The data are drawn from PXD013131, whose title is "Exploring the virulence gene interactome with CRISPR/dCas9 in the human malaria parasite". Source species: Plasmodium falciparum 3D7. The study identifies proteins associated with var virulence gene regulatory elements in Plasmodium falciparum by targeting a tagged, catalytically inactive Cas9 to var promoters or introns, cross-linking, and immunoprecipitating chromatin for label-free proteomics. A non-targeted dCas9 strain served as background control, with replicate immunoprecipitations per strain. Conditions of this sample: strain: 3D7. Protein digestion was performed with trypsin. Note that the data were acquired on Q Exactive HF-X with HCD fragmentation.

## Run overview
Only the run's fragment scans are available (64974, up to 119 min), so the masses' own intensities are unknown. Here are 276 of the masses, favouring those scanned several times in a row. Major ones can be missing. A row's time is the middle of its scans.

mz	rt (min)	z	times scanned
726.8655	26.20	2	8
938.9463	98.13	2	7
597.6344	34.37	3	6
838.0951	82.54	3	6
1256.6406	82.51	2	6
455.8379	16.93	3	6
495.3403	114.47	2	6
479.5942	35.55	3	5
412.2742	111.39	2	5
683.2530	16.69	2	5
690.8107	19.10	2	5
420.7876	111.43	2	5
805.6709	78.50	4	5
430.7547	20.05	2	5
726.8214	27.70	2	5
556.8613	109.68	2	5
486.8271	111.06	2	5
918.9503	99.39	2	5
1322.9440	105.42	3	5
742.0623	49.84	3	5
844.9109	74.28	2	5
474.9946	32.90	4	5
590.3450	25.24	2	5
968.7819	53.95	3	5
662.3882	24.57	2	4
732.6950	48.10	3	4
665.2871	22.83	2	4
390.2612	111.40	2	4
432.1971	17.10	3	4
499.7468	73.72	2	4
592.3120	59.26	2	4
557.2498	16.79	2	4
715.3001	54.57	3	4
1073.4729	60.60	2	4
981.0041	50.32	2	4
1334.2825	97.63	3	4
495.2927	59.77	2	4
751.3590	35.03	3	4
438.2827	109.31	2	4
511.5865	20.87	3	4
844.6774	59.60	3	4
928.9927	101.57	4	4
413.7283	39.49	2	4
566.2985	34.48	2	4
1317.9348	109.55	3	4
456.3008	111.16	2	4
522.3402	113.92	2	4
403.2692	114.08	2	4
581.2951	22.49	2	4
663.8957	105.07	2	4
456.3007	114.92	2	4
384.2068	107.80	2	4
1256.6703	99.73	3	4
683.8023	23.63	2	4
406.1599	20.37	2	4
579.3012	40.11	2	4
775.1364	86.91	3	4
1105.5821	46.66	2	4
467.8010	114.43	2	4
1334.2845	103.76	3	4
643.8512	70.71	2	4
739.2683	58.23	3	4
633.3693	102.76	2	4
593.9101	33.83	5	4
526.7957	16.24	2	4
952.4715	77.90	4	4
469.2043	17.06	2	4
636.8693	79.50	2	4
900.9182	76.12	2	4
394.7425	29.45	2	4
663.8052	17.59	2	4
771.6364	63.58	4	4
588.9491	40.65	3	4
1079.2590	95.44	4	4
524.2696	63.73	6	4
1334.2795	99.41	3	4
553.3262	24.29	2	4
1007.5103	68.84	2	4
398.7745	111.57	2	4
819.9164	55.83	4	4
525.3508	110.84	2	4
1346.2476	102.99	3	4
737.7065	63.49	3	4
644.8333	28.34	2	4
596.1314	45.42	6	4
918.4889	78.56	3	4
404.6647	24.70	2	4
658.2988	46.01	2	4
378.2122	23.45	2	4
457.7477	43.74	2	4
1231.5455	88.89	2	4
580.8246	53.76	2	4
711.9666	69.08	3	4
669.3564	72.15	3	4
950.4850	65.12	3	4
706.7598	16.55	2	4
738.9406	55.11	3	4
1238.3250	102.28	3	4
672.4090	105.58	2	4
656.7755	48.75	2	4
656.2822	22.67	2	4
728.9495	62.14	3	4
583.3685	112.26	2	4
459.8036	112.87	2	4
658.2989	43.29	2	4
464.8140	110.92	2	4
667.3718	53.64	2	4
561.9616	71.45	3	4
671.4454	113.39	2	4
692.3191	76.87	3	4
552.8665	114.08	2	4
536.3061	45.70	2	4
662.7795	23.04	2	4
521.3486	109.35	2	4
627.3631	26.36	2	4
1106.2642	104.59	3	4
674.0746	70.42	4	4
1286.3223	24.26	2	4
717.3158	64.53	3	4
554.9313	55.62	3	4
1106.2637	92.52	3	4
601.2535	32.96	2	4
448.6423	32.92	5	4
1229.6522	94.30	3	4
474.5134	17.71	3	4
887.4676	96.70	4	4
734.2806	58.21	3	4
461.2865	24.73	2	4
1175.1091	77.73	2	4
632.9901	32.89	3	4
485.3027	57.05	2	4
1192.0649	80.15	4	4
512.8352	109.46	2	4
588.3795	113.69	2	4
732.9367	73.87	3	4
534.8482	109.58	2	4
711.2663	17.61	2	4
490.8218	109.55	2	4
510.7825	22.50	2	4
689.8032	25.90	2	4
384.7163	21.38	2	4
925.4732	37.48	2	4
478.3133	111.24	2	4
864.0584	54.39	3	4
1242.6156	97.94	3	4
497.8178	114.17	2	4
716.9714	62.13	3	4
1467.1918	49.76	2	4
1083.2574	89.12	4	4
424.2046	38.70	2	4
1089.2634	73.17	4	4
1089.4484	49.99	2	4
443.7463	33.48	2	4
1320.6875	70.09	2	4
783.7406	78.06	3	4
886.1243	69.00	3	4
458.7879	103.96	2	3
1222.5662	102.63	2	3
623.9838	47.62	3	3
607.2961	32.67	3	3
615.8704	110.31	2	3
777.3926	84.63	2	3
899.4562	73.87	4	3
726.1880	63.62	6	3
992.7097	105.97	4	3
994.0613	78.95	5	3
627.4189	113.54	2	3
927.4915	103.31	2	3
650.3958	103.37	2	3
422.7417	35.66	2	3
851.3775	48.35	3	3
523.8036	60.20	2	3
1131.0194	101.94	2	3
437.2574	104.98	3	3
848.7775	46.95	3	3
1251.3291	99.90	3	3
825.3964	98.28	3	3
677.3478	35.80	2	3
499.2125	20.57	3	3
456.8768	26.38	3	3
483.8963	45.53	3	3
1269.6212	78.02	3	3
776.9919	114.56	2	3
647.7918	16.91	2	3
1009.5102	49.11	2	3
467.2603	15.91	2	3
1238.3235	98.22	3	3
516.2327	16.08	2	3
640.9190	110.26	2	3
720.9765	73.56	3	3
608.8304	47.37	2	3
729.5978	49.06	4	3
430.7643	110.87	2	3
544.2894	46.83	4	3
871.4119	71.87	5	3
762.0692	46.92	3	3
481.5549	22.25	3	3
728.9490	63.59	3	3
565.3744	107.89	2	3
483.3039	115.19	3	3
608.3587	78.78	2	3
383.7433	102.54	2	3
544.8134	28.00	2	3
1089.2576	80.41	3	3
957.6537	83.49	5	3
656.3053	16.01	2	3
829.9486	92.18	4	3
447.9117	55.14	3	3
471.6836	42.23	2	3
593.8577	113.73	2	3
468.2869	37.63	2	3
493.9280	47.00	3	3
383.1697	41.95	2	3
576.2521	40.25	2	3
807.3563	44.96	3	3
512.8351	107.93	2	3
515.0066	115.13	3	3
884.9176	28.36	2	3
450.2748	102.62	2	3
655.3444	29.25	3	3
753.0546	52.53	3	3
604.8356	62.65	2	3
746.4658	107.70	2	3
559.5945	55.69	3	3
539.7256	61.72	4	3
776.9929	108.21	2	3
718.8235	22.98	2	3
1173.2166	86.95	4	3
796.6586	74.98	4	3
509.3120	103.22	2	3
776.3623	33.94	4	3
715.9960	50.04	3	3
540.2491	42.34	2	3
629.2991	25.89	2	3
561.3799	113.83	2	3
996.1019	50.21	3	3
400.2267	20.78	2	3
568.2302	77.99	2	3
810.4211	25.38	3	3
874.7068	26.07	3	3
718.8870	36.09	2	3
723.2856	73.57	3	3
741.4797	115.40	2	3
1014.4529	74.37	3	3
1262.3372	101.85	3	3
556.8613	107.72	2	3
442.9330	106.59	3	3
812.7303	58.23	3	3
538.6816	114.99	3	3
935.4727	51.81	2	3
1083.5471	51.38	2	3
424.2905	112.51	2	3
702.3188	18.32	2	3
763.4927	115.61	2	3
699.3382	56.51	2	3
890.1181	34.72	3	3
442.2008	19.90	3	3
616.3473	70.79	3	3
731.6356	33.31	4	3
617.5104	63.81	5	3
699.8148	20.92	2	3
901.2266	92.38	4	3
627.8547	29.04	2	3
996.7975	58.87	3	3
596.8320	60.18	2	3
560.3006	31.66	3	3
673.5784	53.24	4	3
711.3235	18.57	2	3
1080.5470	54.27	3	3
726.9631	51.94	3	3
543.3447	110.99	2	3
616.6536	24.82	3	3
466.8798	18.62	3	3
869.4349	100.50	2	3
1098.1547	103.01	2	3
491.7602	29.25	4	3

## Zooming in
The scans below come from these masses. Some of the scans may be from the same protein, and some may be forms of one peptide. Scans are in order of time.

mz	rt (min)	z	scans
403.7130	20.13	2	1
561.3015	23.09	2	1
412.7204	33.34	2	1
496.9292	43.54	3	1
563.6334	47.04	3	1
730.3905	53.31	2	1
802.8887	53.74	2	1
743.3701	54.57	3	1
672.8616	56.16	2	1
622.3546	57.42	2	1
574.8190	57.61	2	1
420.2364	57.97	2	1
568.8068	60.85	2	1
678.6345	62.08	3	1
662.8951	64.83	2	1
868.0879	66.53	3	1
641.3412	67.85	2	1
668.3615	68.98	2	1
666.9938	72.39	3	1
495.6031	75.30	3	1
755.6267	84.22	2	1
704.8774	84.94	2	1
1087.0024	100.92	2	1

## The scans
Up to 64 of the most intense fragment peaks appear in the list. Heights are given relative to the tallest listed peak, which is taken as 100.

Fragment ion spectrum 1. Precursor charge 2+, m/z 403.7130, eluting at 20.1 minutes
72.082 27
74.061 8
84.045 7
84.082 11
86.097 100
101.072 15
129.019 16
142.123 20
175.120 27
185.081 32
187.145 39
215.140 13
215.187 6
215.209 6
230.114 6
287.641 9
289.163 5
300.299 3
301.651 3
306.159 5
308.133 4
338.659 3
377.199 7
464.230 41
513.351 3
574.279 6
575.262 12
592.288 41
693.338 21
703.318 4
Sequence: LTQSAMR - near certain, 99%
Protein: Glideosome associated protein with multiple membrane spans 1 (PF3D7_1323700, Q8IE80)
Labelled peaks: 175.120 y1 +R, 306.159 y2 +M, 377.199 y3 +A, 464.230 y4 +S, 592.288 y5 +Q, 693.338 y6 +T, 215.140 b2 +LT, 574.279 y5-H2O, 575.262 y5-NH3, 287.641 y5-H2O++, 338.659 y6-NH3++, 187.145 a2, 230.114 internal TQ, 74.061 T immonium, 84.045 Q-NH3 immonium, 86.097 L/I immonium, 101.072 Q immonium

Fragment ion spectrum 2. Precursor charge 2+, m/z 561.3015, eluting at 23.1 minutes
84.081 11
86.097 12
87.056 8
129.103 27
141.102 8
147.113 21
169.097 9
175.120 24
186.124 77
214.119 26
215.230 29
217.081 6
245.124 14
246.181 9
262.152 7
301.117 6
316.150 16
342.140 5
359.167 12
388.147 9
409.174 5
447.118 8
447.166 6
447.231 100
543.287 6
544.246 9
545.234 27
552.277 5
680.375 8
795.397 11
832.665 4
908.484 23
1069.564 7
Sequence: NVLDKNQYK - near certain, 99%
Protein: Lysine-rich membrane-associated PHISTb protein (PF3D7_0532400, Q8I3F0)
Labelled peaks: 147.113 y1 +K, 552.277 y4 +NQY, 680.375 y5 +K, 795.397 y6 +D, 908.484 y7 +L, 214.119 b2 +NV, 129.103 y1-H2O, 87.056 a1, 186.124 a2, 84.081 K-NH3 immonium, 86.097 L/I immonium

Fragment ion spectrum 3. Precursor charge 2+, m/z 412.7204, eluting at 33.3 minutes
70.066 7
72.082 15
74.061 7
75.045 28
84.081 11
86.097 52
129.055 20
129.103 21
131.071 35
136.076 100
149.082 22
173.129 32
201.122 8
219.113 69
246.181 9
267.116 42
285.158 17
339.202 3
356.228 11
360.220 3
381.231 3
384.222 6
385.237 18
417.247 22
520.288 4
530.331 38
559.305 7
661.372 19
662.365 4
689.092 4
Sequence: YMIGNVK - near certain, 99%
Protein: Mitochondrial acidic protein MAM33, putative (PF3D7_1434800, Q8ILB6)
Labelled peaks: 246.181 y2 +VK, 417.247 y4 +GN, 530.331 y5 +I, 661.372 y6 +M, 129.103 y1-H2O, 267.116 a2, 285.158 internal IGN, 384.222 internal IGNV, 72.082 V immonium, 84.081 K-NH3 immonium, 86.097 L/I immonium, 136.076 Y immonium

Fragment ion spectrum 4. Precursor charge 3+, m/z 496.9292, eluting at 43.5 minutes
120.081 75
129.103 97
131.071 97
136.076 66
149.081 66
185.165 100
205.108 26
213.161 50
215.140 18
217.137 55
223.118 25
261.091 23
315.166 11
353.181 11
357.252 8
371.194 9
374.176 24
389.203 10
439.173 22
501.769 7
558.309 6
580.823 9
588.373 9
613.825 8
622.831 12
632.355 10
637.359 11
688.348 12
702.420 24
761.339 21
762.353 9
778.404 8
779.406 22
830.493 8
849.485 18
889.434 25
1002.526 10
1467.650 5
Sequence: IMELLKDNDGNVK - near certain, 99%
Protein: Leucine-rich repeat protein (PF3D7_0612200, C6KSW6)
Labelled peaks: 761.339 y7, 889.434 y8 +K, 1002.526 y9 +L, 501.769 y9++, 558.309 y10++ +L, 622.831 y11++ +E, 688.348 y12++ +M, 374.176 b3 +IME, 129.103 y1-H2O, 613.825 y11-H2O++, 217.137 a2

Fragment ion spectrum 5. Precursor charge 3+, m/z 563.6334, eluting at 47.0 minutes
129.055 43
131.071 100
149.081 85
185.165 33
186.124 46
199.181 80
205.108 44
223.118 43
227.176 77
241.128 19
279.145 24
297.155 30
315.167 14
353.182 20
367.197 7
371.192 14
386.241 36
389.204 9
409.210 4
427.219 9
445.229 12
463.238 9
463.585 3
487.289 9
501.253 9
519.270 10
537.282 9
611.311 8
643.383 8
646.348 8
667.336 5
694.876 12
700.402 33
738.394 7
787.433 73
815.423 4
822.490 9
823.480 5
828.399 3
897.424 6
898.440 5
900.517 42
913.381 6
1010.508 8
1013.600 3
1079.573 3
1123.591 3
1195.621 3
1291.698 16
Sequence: NVSPPALLNYEKESK - likely, 80%
Protein: Autophagy-related protein 18 (PF3D7_1012900, Q8IJR6), if the peptide is right
Labelled peaks: 897.424 y7, 1010.508 y8 +L, 1123.591 y9 +L, 1291.698 y11 +PA, 646.348 y11++, 694.876 y12++ +P, 463.585 y12+++, 738.394 y13++ +S, 186.124 a2

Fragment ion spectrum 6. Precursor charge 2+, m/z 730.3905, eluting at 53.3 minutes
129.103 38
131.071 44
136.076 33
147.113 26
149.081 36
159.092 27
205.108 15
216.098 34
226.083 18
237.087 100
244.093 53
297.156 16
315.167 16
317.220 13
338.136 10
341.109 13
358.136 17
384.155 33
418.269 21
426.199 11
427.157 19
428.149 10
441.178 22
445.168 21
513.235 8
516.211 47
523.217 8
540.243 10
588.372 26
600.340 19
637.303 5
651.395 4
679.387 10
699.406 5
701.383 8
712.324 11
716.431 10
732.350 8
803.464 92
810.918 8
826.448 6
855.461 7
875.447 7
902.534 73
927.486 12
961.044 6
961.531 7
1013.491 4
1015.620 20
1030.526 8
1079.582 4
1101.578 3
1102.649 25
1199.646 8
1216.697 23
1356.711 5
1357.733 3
Sequence: NENSLVSQGLTGIK - near certain, 99%
Protein: DNA replication licensing factor MCM6 (PF3D7_1355100, Q8IDF0)
Labelled peaks: 147.113 y1 +K, 317.220 y3 +GI, 418.269 y4 +T, 588.372 y6 +GL, 716.431 y7 +Q, 803.464 y8 +S, 902.534 y9 +V, 1015.620 y10 +L, 1102.649 y11 +S, 1216.697 y12 +N, 244.093 b2 +NE, 358.136 b3 +N, 445.168 b4 +S, 129.103 y1-H2O, 699.406 y7-NH3, 600.340 y12-NH3++, 226.083 b2-H2O, 341.109 b3-NH3, 427.157 b4-H2O, 540.243 b5-H2O, 216.098 a2, 297.156 internal NSL-H2O, 315.167 internal NSL

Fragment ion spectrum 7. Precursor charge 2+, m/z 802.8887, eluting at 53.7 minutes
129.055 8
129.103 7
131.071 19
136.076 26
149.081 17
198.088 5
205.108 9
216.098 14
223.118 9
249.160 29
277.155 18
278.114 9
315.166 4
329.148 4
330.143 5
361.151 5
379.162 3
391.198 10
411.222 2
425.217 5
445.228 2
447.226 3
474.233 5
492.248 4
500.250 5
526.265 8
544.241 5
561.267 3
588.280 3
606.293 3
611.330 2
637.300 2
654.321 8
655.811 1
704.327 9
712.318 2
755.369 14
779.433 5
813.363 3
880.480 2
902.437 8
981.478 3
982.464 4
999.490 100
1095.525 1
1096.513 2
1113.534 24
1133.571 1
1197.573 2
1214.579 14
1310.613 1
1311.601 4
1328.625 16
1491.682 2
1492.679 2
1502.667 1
Sequence: IYNTNPFTQTYSR - near certain, 99%
Protein: Autophagy-related protein 18 (PF3D7_1012900, Q8IJR6)
Labelled peaks: 425.217 y3 +YSR, 526.265 y4 +T, 654.321 y5 +Q, 755.369 y6 +T, 902.437 y7 +F, 999.490 y8 +P, 500.250 y8++, 1113.534 y9 +N, 1214.579 y10 +T, 1328.625 y11 +N, 1491.682 y12 +Y, 277.155 b2 +IY, 391.198 b3 +N, 492.248 b4 +T, 606.293 b5 +N, 637.300 y5-NH3, 981.478 y8-H2O, 982.464 y8-NH3, 1095.525 y9-H2O, 1096.513 y9-NH3, 1310.613 y11-H2O, 1311.601 y11-NH3, 655.811 y11-H2O++, 474.233 b4-H2O, 588.280 b5-H2O, 249.160 a2, 198.088 internal NT-H2O, 216.098 internal NT, 278.114 internal YN, 330.143 internal NTN, 361.151 internal YNT-H2O, 379.162 internal YNT, 136.076 Y immonium, 1492.679 y12 isotope

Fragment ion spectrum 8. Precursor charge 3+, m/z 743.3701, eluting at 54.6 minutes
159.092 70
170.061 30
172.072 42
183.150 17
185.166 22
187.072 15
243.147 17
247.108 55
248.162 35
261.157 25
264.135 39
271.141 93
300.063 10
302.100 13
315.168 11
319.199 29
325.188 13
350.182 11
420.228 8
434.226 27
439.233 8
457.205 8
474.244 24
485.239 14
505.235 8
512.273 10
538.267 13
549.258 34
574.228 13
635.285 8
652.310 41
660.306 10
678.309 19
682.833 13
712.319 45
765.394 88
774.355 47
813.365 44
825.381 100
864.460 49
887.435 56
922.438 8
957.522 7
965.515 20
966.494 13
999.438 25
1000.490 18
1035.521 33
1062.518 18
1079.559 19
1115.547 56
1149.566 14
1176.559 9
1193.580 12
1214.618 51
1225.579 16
Sequence: KYQEEFPINNTVINNYNK - near certain, 99%
Protein: Lysine-rich membrane-associated PHISTb protein (PF3D7_0532400, Q8I3F0)
Labelled peaks: 261.157 y2 +NK, 538.267 y4 +NY, 652.310 y5 +N, 765.394 y6 +I, 864.460 y7 +V, 965.515 y8 +T, 1079.559 y9 +N, 420.228 b3 +KYQ, 678.309 b5 +EE, 825.381 b6 +F, 922.438 b7 +P, 1035.521 b8 +I, 1149.566 b9 +N, 682.833 b11++ +NT, 243.147 y2-H2O, 635.285 y5-NH3, 1062.518 y9-NH3, 1176.559 y10-NH3, 660.306 b5-H2O, 315.168 internal NTV, 325.188 internal PIN, 439.233 internal PINN

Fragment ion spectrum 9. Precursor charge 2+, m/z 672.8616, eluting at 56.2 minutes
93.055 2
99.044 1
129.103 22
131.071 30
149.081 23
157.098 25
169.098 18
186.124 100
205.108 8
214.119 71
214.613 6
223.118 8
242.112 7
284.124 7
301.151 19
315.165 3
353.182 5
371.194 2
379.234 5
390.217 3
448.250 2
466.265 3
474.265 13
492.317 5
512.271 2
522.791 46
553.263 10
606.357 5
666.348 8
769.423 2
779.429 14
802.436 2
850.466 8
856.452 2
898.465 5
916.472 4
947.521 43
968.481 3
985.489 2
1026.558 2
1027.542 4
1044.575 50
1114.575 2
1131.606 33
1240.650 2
Sequence: NVSPPALLNYEK - near certain, 99%
Protein: Autophagy-related protein 18 (PF3D7_1012900, Q8IJR6)
Labelled peaks: 553.263 y4, 666.348 y5 +L, 779.429 y6 +L, 390.217 y6++, 850.466 y7 +A, 947.521 y8 +P, 474.265 y8++, 1044.575 y9 +P, 522.791 y9++, 1131.606 y10 +S, 214.119 b2 +NV, 301.151 b3 +S, 129.103 y1-H2O, 1026.558 y9-H2O, 1027.542 y9-NH3, 1114.575 y10-NH3, 284.124 b3-NH3, 186.124 a2, 169.098 internal PA, 353.182 internal SPPA, 379.234 internal PPAL, 492.317 internal PPALL

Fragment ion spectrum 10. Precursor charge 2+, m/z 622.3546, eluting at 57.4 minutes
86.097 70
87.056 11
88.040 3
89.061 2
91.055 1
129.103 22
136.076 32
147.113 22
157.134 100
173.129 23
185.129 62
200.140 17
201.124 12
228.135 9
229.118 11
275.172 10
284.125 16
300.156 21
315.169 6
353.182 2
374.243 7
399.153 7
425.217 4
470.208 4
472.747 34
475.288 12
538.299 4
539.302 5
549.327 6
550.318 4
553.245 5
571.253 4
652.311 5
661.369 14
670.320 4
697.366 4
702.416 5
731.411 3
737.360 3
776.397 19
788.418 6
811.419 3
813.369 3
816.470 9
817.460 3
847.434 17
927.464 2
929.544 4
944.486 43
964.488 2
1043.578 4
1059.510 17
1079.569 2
Sequence: SLNINLNNITK - near certain, 99%
Protein: Leucine-rich repeat protein (PF3D7_0612200, C6KSW6)
Labelled peaks: 147.113 y1 +K, 475.288 y4 +NIT, 702.416 y6 +LN, 816.470 y7 +N, 929.544 y8 +I, 1043.578 y9 +N, 201.124 b2 +SL, 315.169 b3 +N, 129.103 y1-H2O, 173.129 a2, 86.097 L/I immonium, 87.056 N immonium

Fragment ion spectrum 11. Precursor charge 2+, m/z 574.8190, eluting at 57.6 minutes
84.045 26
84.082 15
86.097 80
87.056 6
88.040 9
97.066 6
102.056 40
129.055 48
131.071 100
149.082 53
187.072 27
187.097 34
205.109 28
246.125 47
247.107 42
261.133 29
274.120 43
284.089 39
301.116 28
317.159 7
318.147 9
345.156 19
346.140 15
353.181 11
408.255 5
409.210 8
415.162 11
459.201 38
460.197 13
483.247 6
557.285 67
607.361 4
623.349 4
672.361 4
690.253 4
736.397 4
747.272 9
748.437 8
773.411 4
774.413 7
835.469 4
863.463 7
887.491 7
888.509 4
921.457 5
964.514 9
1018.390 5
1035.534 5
Sequence: IATDGVNAFLK - near certain, 98%
Protein: Signal recognition particle 54 kDa protein (PF3D7_1450100, Q8IKX4)
Labelled peaks: 748.437 y7, 863.463 y8 +D, 964.514 y9 +T, 1035.534 y10 +A, 557.285 b6, 84.082 K-NH3 immonium, 86.097 L/I immonium, 87.056 N immonium, 88.040 D immonium

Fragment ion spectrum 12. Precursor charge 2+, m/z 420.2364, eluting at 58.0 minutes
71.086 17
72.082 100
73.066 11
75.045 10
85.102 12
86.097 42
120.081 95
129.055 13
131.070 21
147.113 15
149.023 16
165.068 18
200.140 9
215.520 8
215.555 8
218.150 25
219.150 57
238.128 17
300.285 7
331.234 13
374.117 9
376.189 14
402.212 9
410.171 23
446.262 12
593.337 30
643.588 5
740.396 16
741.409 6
Sequence: VFFDIAK - near certain, 99%
Protein: ABC1 family, putative (PF3D7_0810200, Q8IAT7)
Labelled peaks: 147.113 y1 +K, 218.150 y2 +A, 331.234 y3 +I, 446.262 y4 +D, 593.337 y5 +F, 740.396 y6 +F, 200.140 y2-H2O, 219.150 a2, 376.189 internal FDI, 410.171 internal FFD, 72.082 V immonium, 86.097 L/I immonium, 120.081 F immonium

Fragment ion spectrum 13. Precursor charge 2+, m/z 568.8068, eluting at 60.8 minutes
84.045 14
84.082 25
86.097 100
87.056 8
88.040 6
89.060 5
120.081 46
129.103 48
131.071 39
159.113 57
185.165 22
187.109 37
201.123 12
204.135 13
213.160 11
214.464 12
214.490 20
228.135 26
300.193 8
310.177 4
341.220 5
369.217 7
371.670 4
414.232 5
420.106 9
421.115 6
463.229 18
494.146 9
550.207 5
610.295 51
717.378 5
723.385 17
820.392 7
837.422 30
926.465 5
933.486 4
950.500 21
Sequence: SVLNIFSNSR - near certain, 99%
Protein: Pre-mRNA-splicing factor SYF1, putative (PF3D7_1235900, A0A144A2S8)
Labelled peaks: 463.229 y4, 610.295 y5 +F, 723.385 y6 +I, 837.422 y7 +N, 950.500 y8 +L, 187.109 b2 +SV, 300.193 b3 +L, 414.232 b4 +N, 820.392 y7-NH3, 933.486 y8-NH3, 159.113 a2, 185.165 internal VL-CO, 213.160 internal VL, 228.135 internal LN, 341.220 internal LNI, 86.097 L/I immonium, 87.056 N immonium, 120.081 F immonium

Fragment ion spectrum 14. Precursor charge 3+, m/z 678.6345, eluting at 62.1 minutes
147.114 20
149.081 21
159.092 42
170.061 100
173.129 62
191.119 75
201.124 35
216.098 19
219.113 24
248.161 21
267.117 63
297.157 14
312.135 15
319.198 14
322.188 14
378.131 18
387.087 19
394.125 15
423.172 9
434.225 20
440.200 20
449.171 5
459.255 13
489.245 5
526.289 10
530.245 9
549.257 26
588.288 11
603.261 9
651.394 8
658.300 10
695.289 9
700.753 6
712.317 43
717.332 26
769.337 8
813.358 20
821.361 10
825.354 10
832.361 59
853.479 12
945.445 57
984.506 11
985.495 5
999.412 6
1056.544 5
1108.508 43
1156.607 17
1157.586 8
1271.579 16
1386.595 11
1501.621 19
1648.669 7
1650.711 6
Sequence: VTNAFDDYYIDEEHFR - near certain, 99%
Protein: Basal complex transmembrane protein 1 (PF3D7_0611600, C6KSW1)
Labelled peaks: 322.188 y2 +FR, 459.255 y3 +H, 588.288 y4 +E, 717.332 y5 +E, 832.361 y6 +D, 945.445 y7 +I, 1108.508 y8 +Y, 1271.579 y9 +Y, 1386.595 y10 +D, 1501.621 y11 +D, 1648.669 y12 +F, 201.124 b2 +VT, 297.157 b3-H2O, 173.129 a2, 378.131 internal FDD, 394.125 internal DDY, 449.171 internal AFDD

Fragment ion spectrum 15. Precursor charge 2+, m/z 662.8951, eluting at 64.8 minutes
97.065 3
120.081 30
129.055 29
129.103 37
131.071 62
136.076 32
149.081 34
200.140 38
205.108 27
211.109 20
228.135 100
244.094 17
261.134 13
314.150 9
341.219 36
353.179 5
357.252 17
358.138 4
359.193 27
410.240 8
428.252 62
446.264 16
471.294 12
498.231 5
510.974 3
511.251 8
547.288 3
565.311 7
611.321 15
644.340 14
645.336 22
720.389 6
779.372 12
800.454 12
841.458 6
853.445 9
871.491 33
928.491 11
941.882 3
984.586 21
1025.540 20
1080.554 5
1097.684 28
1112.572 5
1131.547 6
Sequence: VQLLAESINPIK - near certain, 99%
Protein: DNA replication licensing factor MCM6 (PF3D7_1355100, Q8IDF0)
Labelled peaks: 357.252 y3 +PIK, 471.294 y4 +N, 800.454 y7 +ESI, 871.491 y8 +A, 228.135 b2 +VQ, 341.219 b3 +L, 129.103 y1-H2O, 211.109 b2-NH3, 200.140 a2

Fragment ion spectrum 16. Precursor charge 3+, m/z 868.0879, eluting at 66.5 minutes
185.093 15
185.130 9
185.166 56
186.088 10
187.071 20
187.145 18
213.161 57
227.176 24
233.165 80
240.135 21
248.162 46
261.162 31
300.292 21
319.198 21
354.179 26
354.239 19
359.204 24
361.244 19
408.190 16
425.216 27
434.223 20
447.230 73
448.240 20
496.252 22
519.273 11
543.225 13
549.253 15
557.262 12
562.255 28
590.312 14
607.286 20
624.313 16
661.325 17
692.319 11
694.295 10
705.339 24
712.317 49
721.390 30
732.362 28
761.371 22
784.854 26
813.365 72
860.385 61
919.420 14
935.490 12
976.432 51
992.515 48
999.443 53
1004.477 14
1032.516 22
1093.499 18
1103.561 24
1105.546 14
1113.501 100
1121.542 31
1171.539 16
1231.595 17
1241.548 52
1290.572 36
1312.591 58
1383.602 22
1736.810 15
Sequence: FLQTSGWKFEEQEGDVNM(ox)VLTK - very likely, 90%
Protein: Mitochondrial acidic protein MAM33, putative (PF3D7_1434800, Q8ILB6)
Labelled peaks: 248.162 y2 +TK, 361.244 y3 +L, 721.390 y6 +NM(ox)V, 935.490 y8 +DV, 992.515 y9 +G, 1121.542 y10 +E, 1171.539 y20++, 261.162 b2 +FL, 590.312 y5-NH3, 1103.561 y10-H2O, 1231.595 y11-H2O, 1004.477 y17-H2O++, 732.362 b12-H2O++, 233.165 a2, 519.273 internal GWKF

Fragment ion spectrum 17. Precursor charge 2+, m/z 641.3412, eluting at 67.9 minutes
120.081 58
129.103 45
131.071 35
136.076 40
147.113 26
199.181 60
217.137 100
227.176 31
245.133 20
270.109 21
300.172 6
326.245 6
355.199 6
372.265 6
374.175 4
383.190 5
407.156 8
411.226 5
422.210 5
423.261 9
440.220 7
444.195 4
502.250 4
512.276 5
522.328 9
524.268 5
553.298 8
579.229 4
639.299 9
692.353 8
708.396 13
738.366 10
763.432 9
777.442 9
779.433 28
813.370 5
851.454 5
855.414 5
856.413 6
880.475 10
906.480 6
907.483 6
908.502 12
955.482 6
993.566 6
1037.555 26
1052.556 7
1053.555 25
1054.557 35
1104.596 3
Sequence: MIESLADVYIK - near certain, 99%
Protein: Leucine-rich repeat protein (PF3D7_0612200, C6KSW6)
Labelled peaks: 147.113 y1 +K, 423.261 y3 +YI, 522.328 y4 +V, 708.396 y6 +AD, 908.502 y8 +SL, 1037.555 y9 +E, 245.133 b2 +MI, 374.175 b3 +E, 129.103 y1-H2O, 217.137 a2, 136.076 Y immonium

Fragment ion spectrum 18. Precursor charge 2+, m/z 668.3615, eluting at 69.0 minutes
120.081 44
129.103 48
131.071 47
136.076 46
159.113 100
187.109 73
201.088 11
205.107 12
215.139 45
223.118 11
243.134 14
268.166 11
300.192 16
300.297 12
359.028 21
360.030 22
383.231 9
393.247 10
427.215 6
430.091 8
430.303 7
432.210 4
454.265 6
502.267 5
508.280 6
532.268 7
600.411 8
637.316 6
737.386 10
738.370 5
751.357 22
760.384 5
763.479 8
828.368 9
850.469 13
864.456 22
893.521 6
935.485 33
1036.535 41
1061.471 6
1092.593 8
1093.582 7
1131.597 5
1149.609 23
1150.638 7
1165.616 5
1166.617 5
Sequence: SVLTALNEDFVK - near certain, 99%
Protein: Stearoyl-CoA desaturase (PF3D7_0511200, Q8I0W9)
Labelled peaks: 393.247 y3 +FVK, 508.280 y4 +D, 637.316 y5 +E, 751.357 y6 +N, 864.456 y7 +L, 935.485 y8 +A, 1036.535 y9 +T, 1149.609 y10 +L, 187.109 b2 +SV, 300.192 b3 +L, 129.103 y1-H2O, 1131.597 y10-H2O, 383.231 b4-H2O, 454.265 b5-H2O, 159.113 a2, 215.139 internal LT, 120.081 F immonium

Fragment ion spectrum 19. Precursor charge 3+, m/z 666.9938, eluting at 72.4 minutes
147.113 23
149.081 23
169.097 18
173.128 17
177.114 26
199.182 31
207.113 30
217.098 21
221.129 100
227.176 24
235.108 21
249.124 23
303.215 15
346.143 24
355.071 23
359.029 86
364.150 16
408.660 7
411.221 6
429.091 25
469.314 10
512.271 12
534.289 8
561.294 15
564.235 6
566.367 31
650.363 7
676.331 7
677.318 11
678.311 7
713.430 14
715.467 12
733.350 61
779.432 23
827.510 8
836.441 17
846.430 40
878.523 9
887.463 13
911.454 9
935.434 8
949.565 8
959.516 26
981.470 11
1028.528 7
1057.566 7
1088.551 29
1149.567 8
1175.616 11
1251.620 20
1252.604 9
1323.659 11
Sequence: FSEIAEAYEILGDEEKR - near certain, 99%
Protein: DnaJ protein, putative (PF3D7_0629200, C6KTC7)
Labelled peaks: 303.215 y2 +KR, 561.294 y4 +EE, 676.331 y5 +D, 733.350 y6 +G, 846.430 y7 +L, 959.516 y8 +I, 1088.551 y9 +E, 1251.620 y10 +Y, 235.108 b2 +FS, 364.150 b3 +E, 677.318 b6 +IAE, 1323.659 b12, 217.098 b2-H2O, 346.143 b3-H2O, 207.113 a2

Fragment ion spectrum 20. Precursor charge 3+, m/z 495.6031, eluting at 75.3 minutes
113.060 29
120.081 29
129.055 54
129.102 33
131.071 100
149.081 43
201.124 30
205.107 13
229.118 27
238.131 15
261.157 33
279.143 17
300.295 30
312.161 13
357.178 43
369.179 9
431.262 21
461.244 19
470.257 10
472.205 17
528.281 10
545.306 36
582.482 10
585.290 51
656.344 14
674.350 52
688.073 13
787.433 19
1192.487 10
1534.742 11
Sequence: IDLGADIIENGLNK - near certain, 99%
Protein: Lysine-rich membrane-associated PHISTb protein (PF3D7_0532400, Q8I3F0)
Labelled peaks: 261.157 y2 +NK, 431.262 y4 +GL, 545.306 y5 +N, 674.350 y6 +E, 787.433 y7 +I, 229.118 b2 +ID, 470.257 b5 +LGA, 585.290 b6 +D, 129.102 y1-H2O, 528.281 y5-NH3, 656.344 y6-H2O, 201.124 a2, 357.178 internal IEN

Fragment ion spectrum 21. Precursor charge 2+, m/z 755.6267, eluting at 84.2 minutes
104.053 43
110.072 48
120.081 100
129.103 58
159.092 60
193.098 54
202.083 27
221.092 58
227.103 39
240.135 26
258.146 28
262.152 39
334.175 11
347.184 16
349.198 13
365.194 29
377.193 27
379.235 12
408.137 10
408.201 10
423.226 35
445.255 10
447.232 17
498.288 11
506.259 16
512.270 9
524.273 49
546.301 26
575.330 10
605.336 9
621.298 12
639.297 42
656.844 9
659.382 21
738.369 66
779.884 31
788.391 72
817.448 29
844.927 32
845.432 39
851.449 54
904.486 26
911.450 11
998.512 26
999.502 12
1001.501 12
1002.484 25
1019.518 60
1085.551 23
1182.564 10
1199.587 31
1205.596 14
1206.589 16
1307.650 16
Sequence: unknown

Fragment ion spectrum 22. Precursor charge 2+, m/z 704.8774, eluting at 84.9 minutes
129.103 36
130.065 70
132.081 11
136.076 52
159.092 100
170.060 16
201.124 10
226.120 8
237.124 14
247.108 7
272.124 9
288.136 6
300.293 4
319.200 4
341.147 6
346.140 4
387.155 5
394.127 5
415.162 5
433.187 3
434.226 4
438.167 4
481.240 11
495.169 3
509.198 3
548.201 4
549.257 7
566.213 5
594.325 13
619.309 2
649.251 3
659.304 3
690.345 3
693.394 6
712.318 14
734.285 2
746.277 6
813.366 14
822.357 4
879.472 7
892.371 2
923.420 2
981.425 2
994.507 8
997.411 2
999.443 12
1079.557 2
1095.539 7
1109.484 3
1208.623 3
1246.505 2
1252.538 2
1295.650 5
Sequence: ISLTDWVIGNYK - near certain, 99%
Protein: Eukaryotic peptide chain release factor subunit 1 (PF3D7_0212300, O96203)
Labelled peaks: 481.240 y4, 594.325 y5 +I, 693.394 y6 +V, 879.472 y7 +W, 994.507 y8 +D, 1095.539 y9 +T, 1208.623 y10 +L, 1295.650 y11 +S, 201.124 b2 +IS, 129.103 y1-H2O, 136.076 Y immonium, 159.092 W immonium

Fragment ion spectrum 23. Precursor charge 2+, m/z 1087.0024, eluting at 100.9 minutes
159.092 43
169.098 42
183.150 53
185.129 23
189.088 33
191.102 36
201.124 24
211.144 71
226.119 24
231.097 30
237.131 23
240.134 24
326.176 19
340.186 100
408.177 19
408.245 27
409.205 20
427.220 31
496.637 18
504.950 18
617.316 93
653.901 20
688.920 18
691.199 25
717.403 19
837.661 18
Sequence: not identified

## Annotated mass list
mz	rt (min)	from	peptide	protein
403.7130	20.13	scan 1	LTQSAMR	Glideosome associated protein with multiple membrane spans 1 (Q8IE80)
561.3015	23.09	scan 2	NVLDKNQYK	Lysine-rich membrane-associated PHISTb protein (Q8I3F0)
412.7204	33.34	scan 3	YMIGNVK	Mitochondrial acidic protein MAM33, putative (Q8ILB6)
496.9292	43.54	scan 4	IMELLKDNDGNVK	Leucine-rich repeat protein (C6KSW6)
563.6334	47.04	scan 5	NVSPPALLNYEKESK (uncertain)	Autophagy-related protein 18 (Q8IJR6), if the peptide is right
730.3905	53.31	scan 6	NENSLVSQGLTGIK	DNA replication licensing factor MCM6 (Q8IDF0)
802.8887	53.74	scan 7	IYNTNPFTQTYSR	Autophagy-related protein 18 (Q8IJR6)
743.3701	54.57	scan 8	KYQEEFPINNTVINNYNK	Lysine-rich membrane-associated PHISTb protein (Q8I3F0)
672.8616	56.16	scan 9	NVSPPALLNYEK	Autophagy-related protein 18 (Q8IJR6)
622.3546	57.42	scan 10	SLNINLNNITK	Leucine-rich repeat protein (C6KSW6)
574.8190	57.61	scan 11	IATDGVNAFLK	Signal recognition particle 54 kDa protein (Q8IKX4)
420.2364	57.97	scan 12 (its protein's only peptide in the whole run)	VFFDIAK	ABC1 family, putative (Q8IAT7) (rests on one peptide)
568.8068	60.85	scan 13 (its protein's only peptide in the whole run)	SVLNIFSNSR	Pre-mRNA-splicing factor SYF1, putative (A0A144A2S8) (rests on one peptide)
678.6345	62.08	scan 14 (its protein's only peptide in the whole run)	VTNAFDDYYIDEEHFR	Basal complex transmembrane protein 1 (C6KSW1) (rests on one peptide)
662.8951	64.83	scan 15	VQLLAESINPIK	DNA replication licensing factor MCM6 (Q8IDF0)
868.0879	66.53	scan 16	FLQTSGWKFEEQEGDVNM(ox)VLTK	Mitochondrial acidic protein MAM33, putative (Q8ILB6)
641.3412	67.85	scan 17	MIESLADVYIK	Leucine-rich repeat protein (C6KSW6)
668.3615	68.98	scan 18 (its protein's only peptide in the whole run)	SVLTALNEDFVK	Stearoyl-CoA desaturase (Q8I0W9) (rests on one peptide)
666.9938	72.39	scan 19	FSEIAEAYEILGDEEKR	DnaJ protein, putative (C6KTC7)
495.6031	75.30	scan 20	IDLGADIIENGLNK	Lysine-rich membrane-associated PHISTb protein (Q8I3F0)
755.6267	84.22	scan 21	unknown	-
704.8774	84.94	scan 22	ISLTDWVIGNYK	Eukaryotic peptide chain release factor subunit 1 (O96203)
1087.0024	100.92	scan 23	unknown	-

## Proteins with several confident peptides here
- Scans 2, 8 and 20: 3 peptides of Lysine-rich membrane-associated PHISTb protein (PF3D7_0532400, Q8I3F0). These scans cover residues 207-224, 234-247 and 256-264 of its 528 residues.
- Scans 3 and 16: 2 peptides of Mitochondrial acidic protein MAM33, putative (PF3D7_1434800, Q8ILB6). These scans cover residues 93-114 and 174-180 of its 252 residues.
- Scans 4, 10 and 17: 3 peptides of Leucine-rich repeat protein (PF3D7_0612200, C6KSW6). These scans cover residues 1601-1611, 1656-1666 and 1720-1732 of its 1864 residues.
- Scans 6 and 15: 2 peptides of DNA replication licensing factor MCM6 (PF3D7_1355100, Q8IDF0). These scans cover residues 178-189 and 362-375 of its 929 residues.
- Scans 7 and 9: 2 peptides of Autophagy-related protein 18 (PF3D7_1012900, Q8IJR6). These scans cover residues 31-43 and 290-301 of its 380 residues. Scan 5 may belong here too.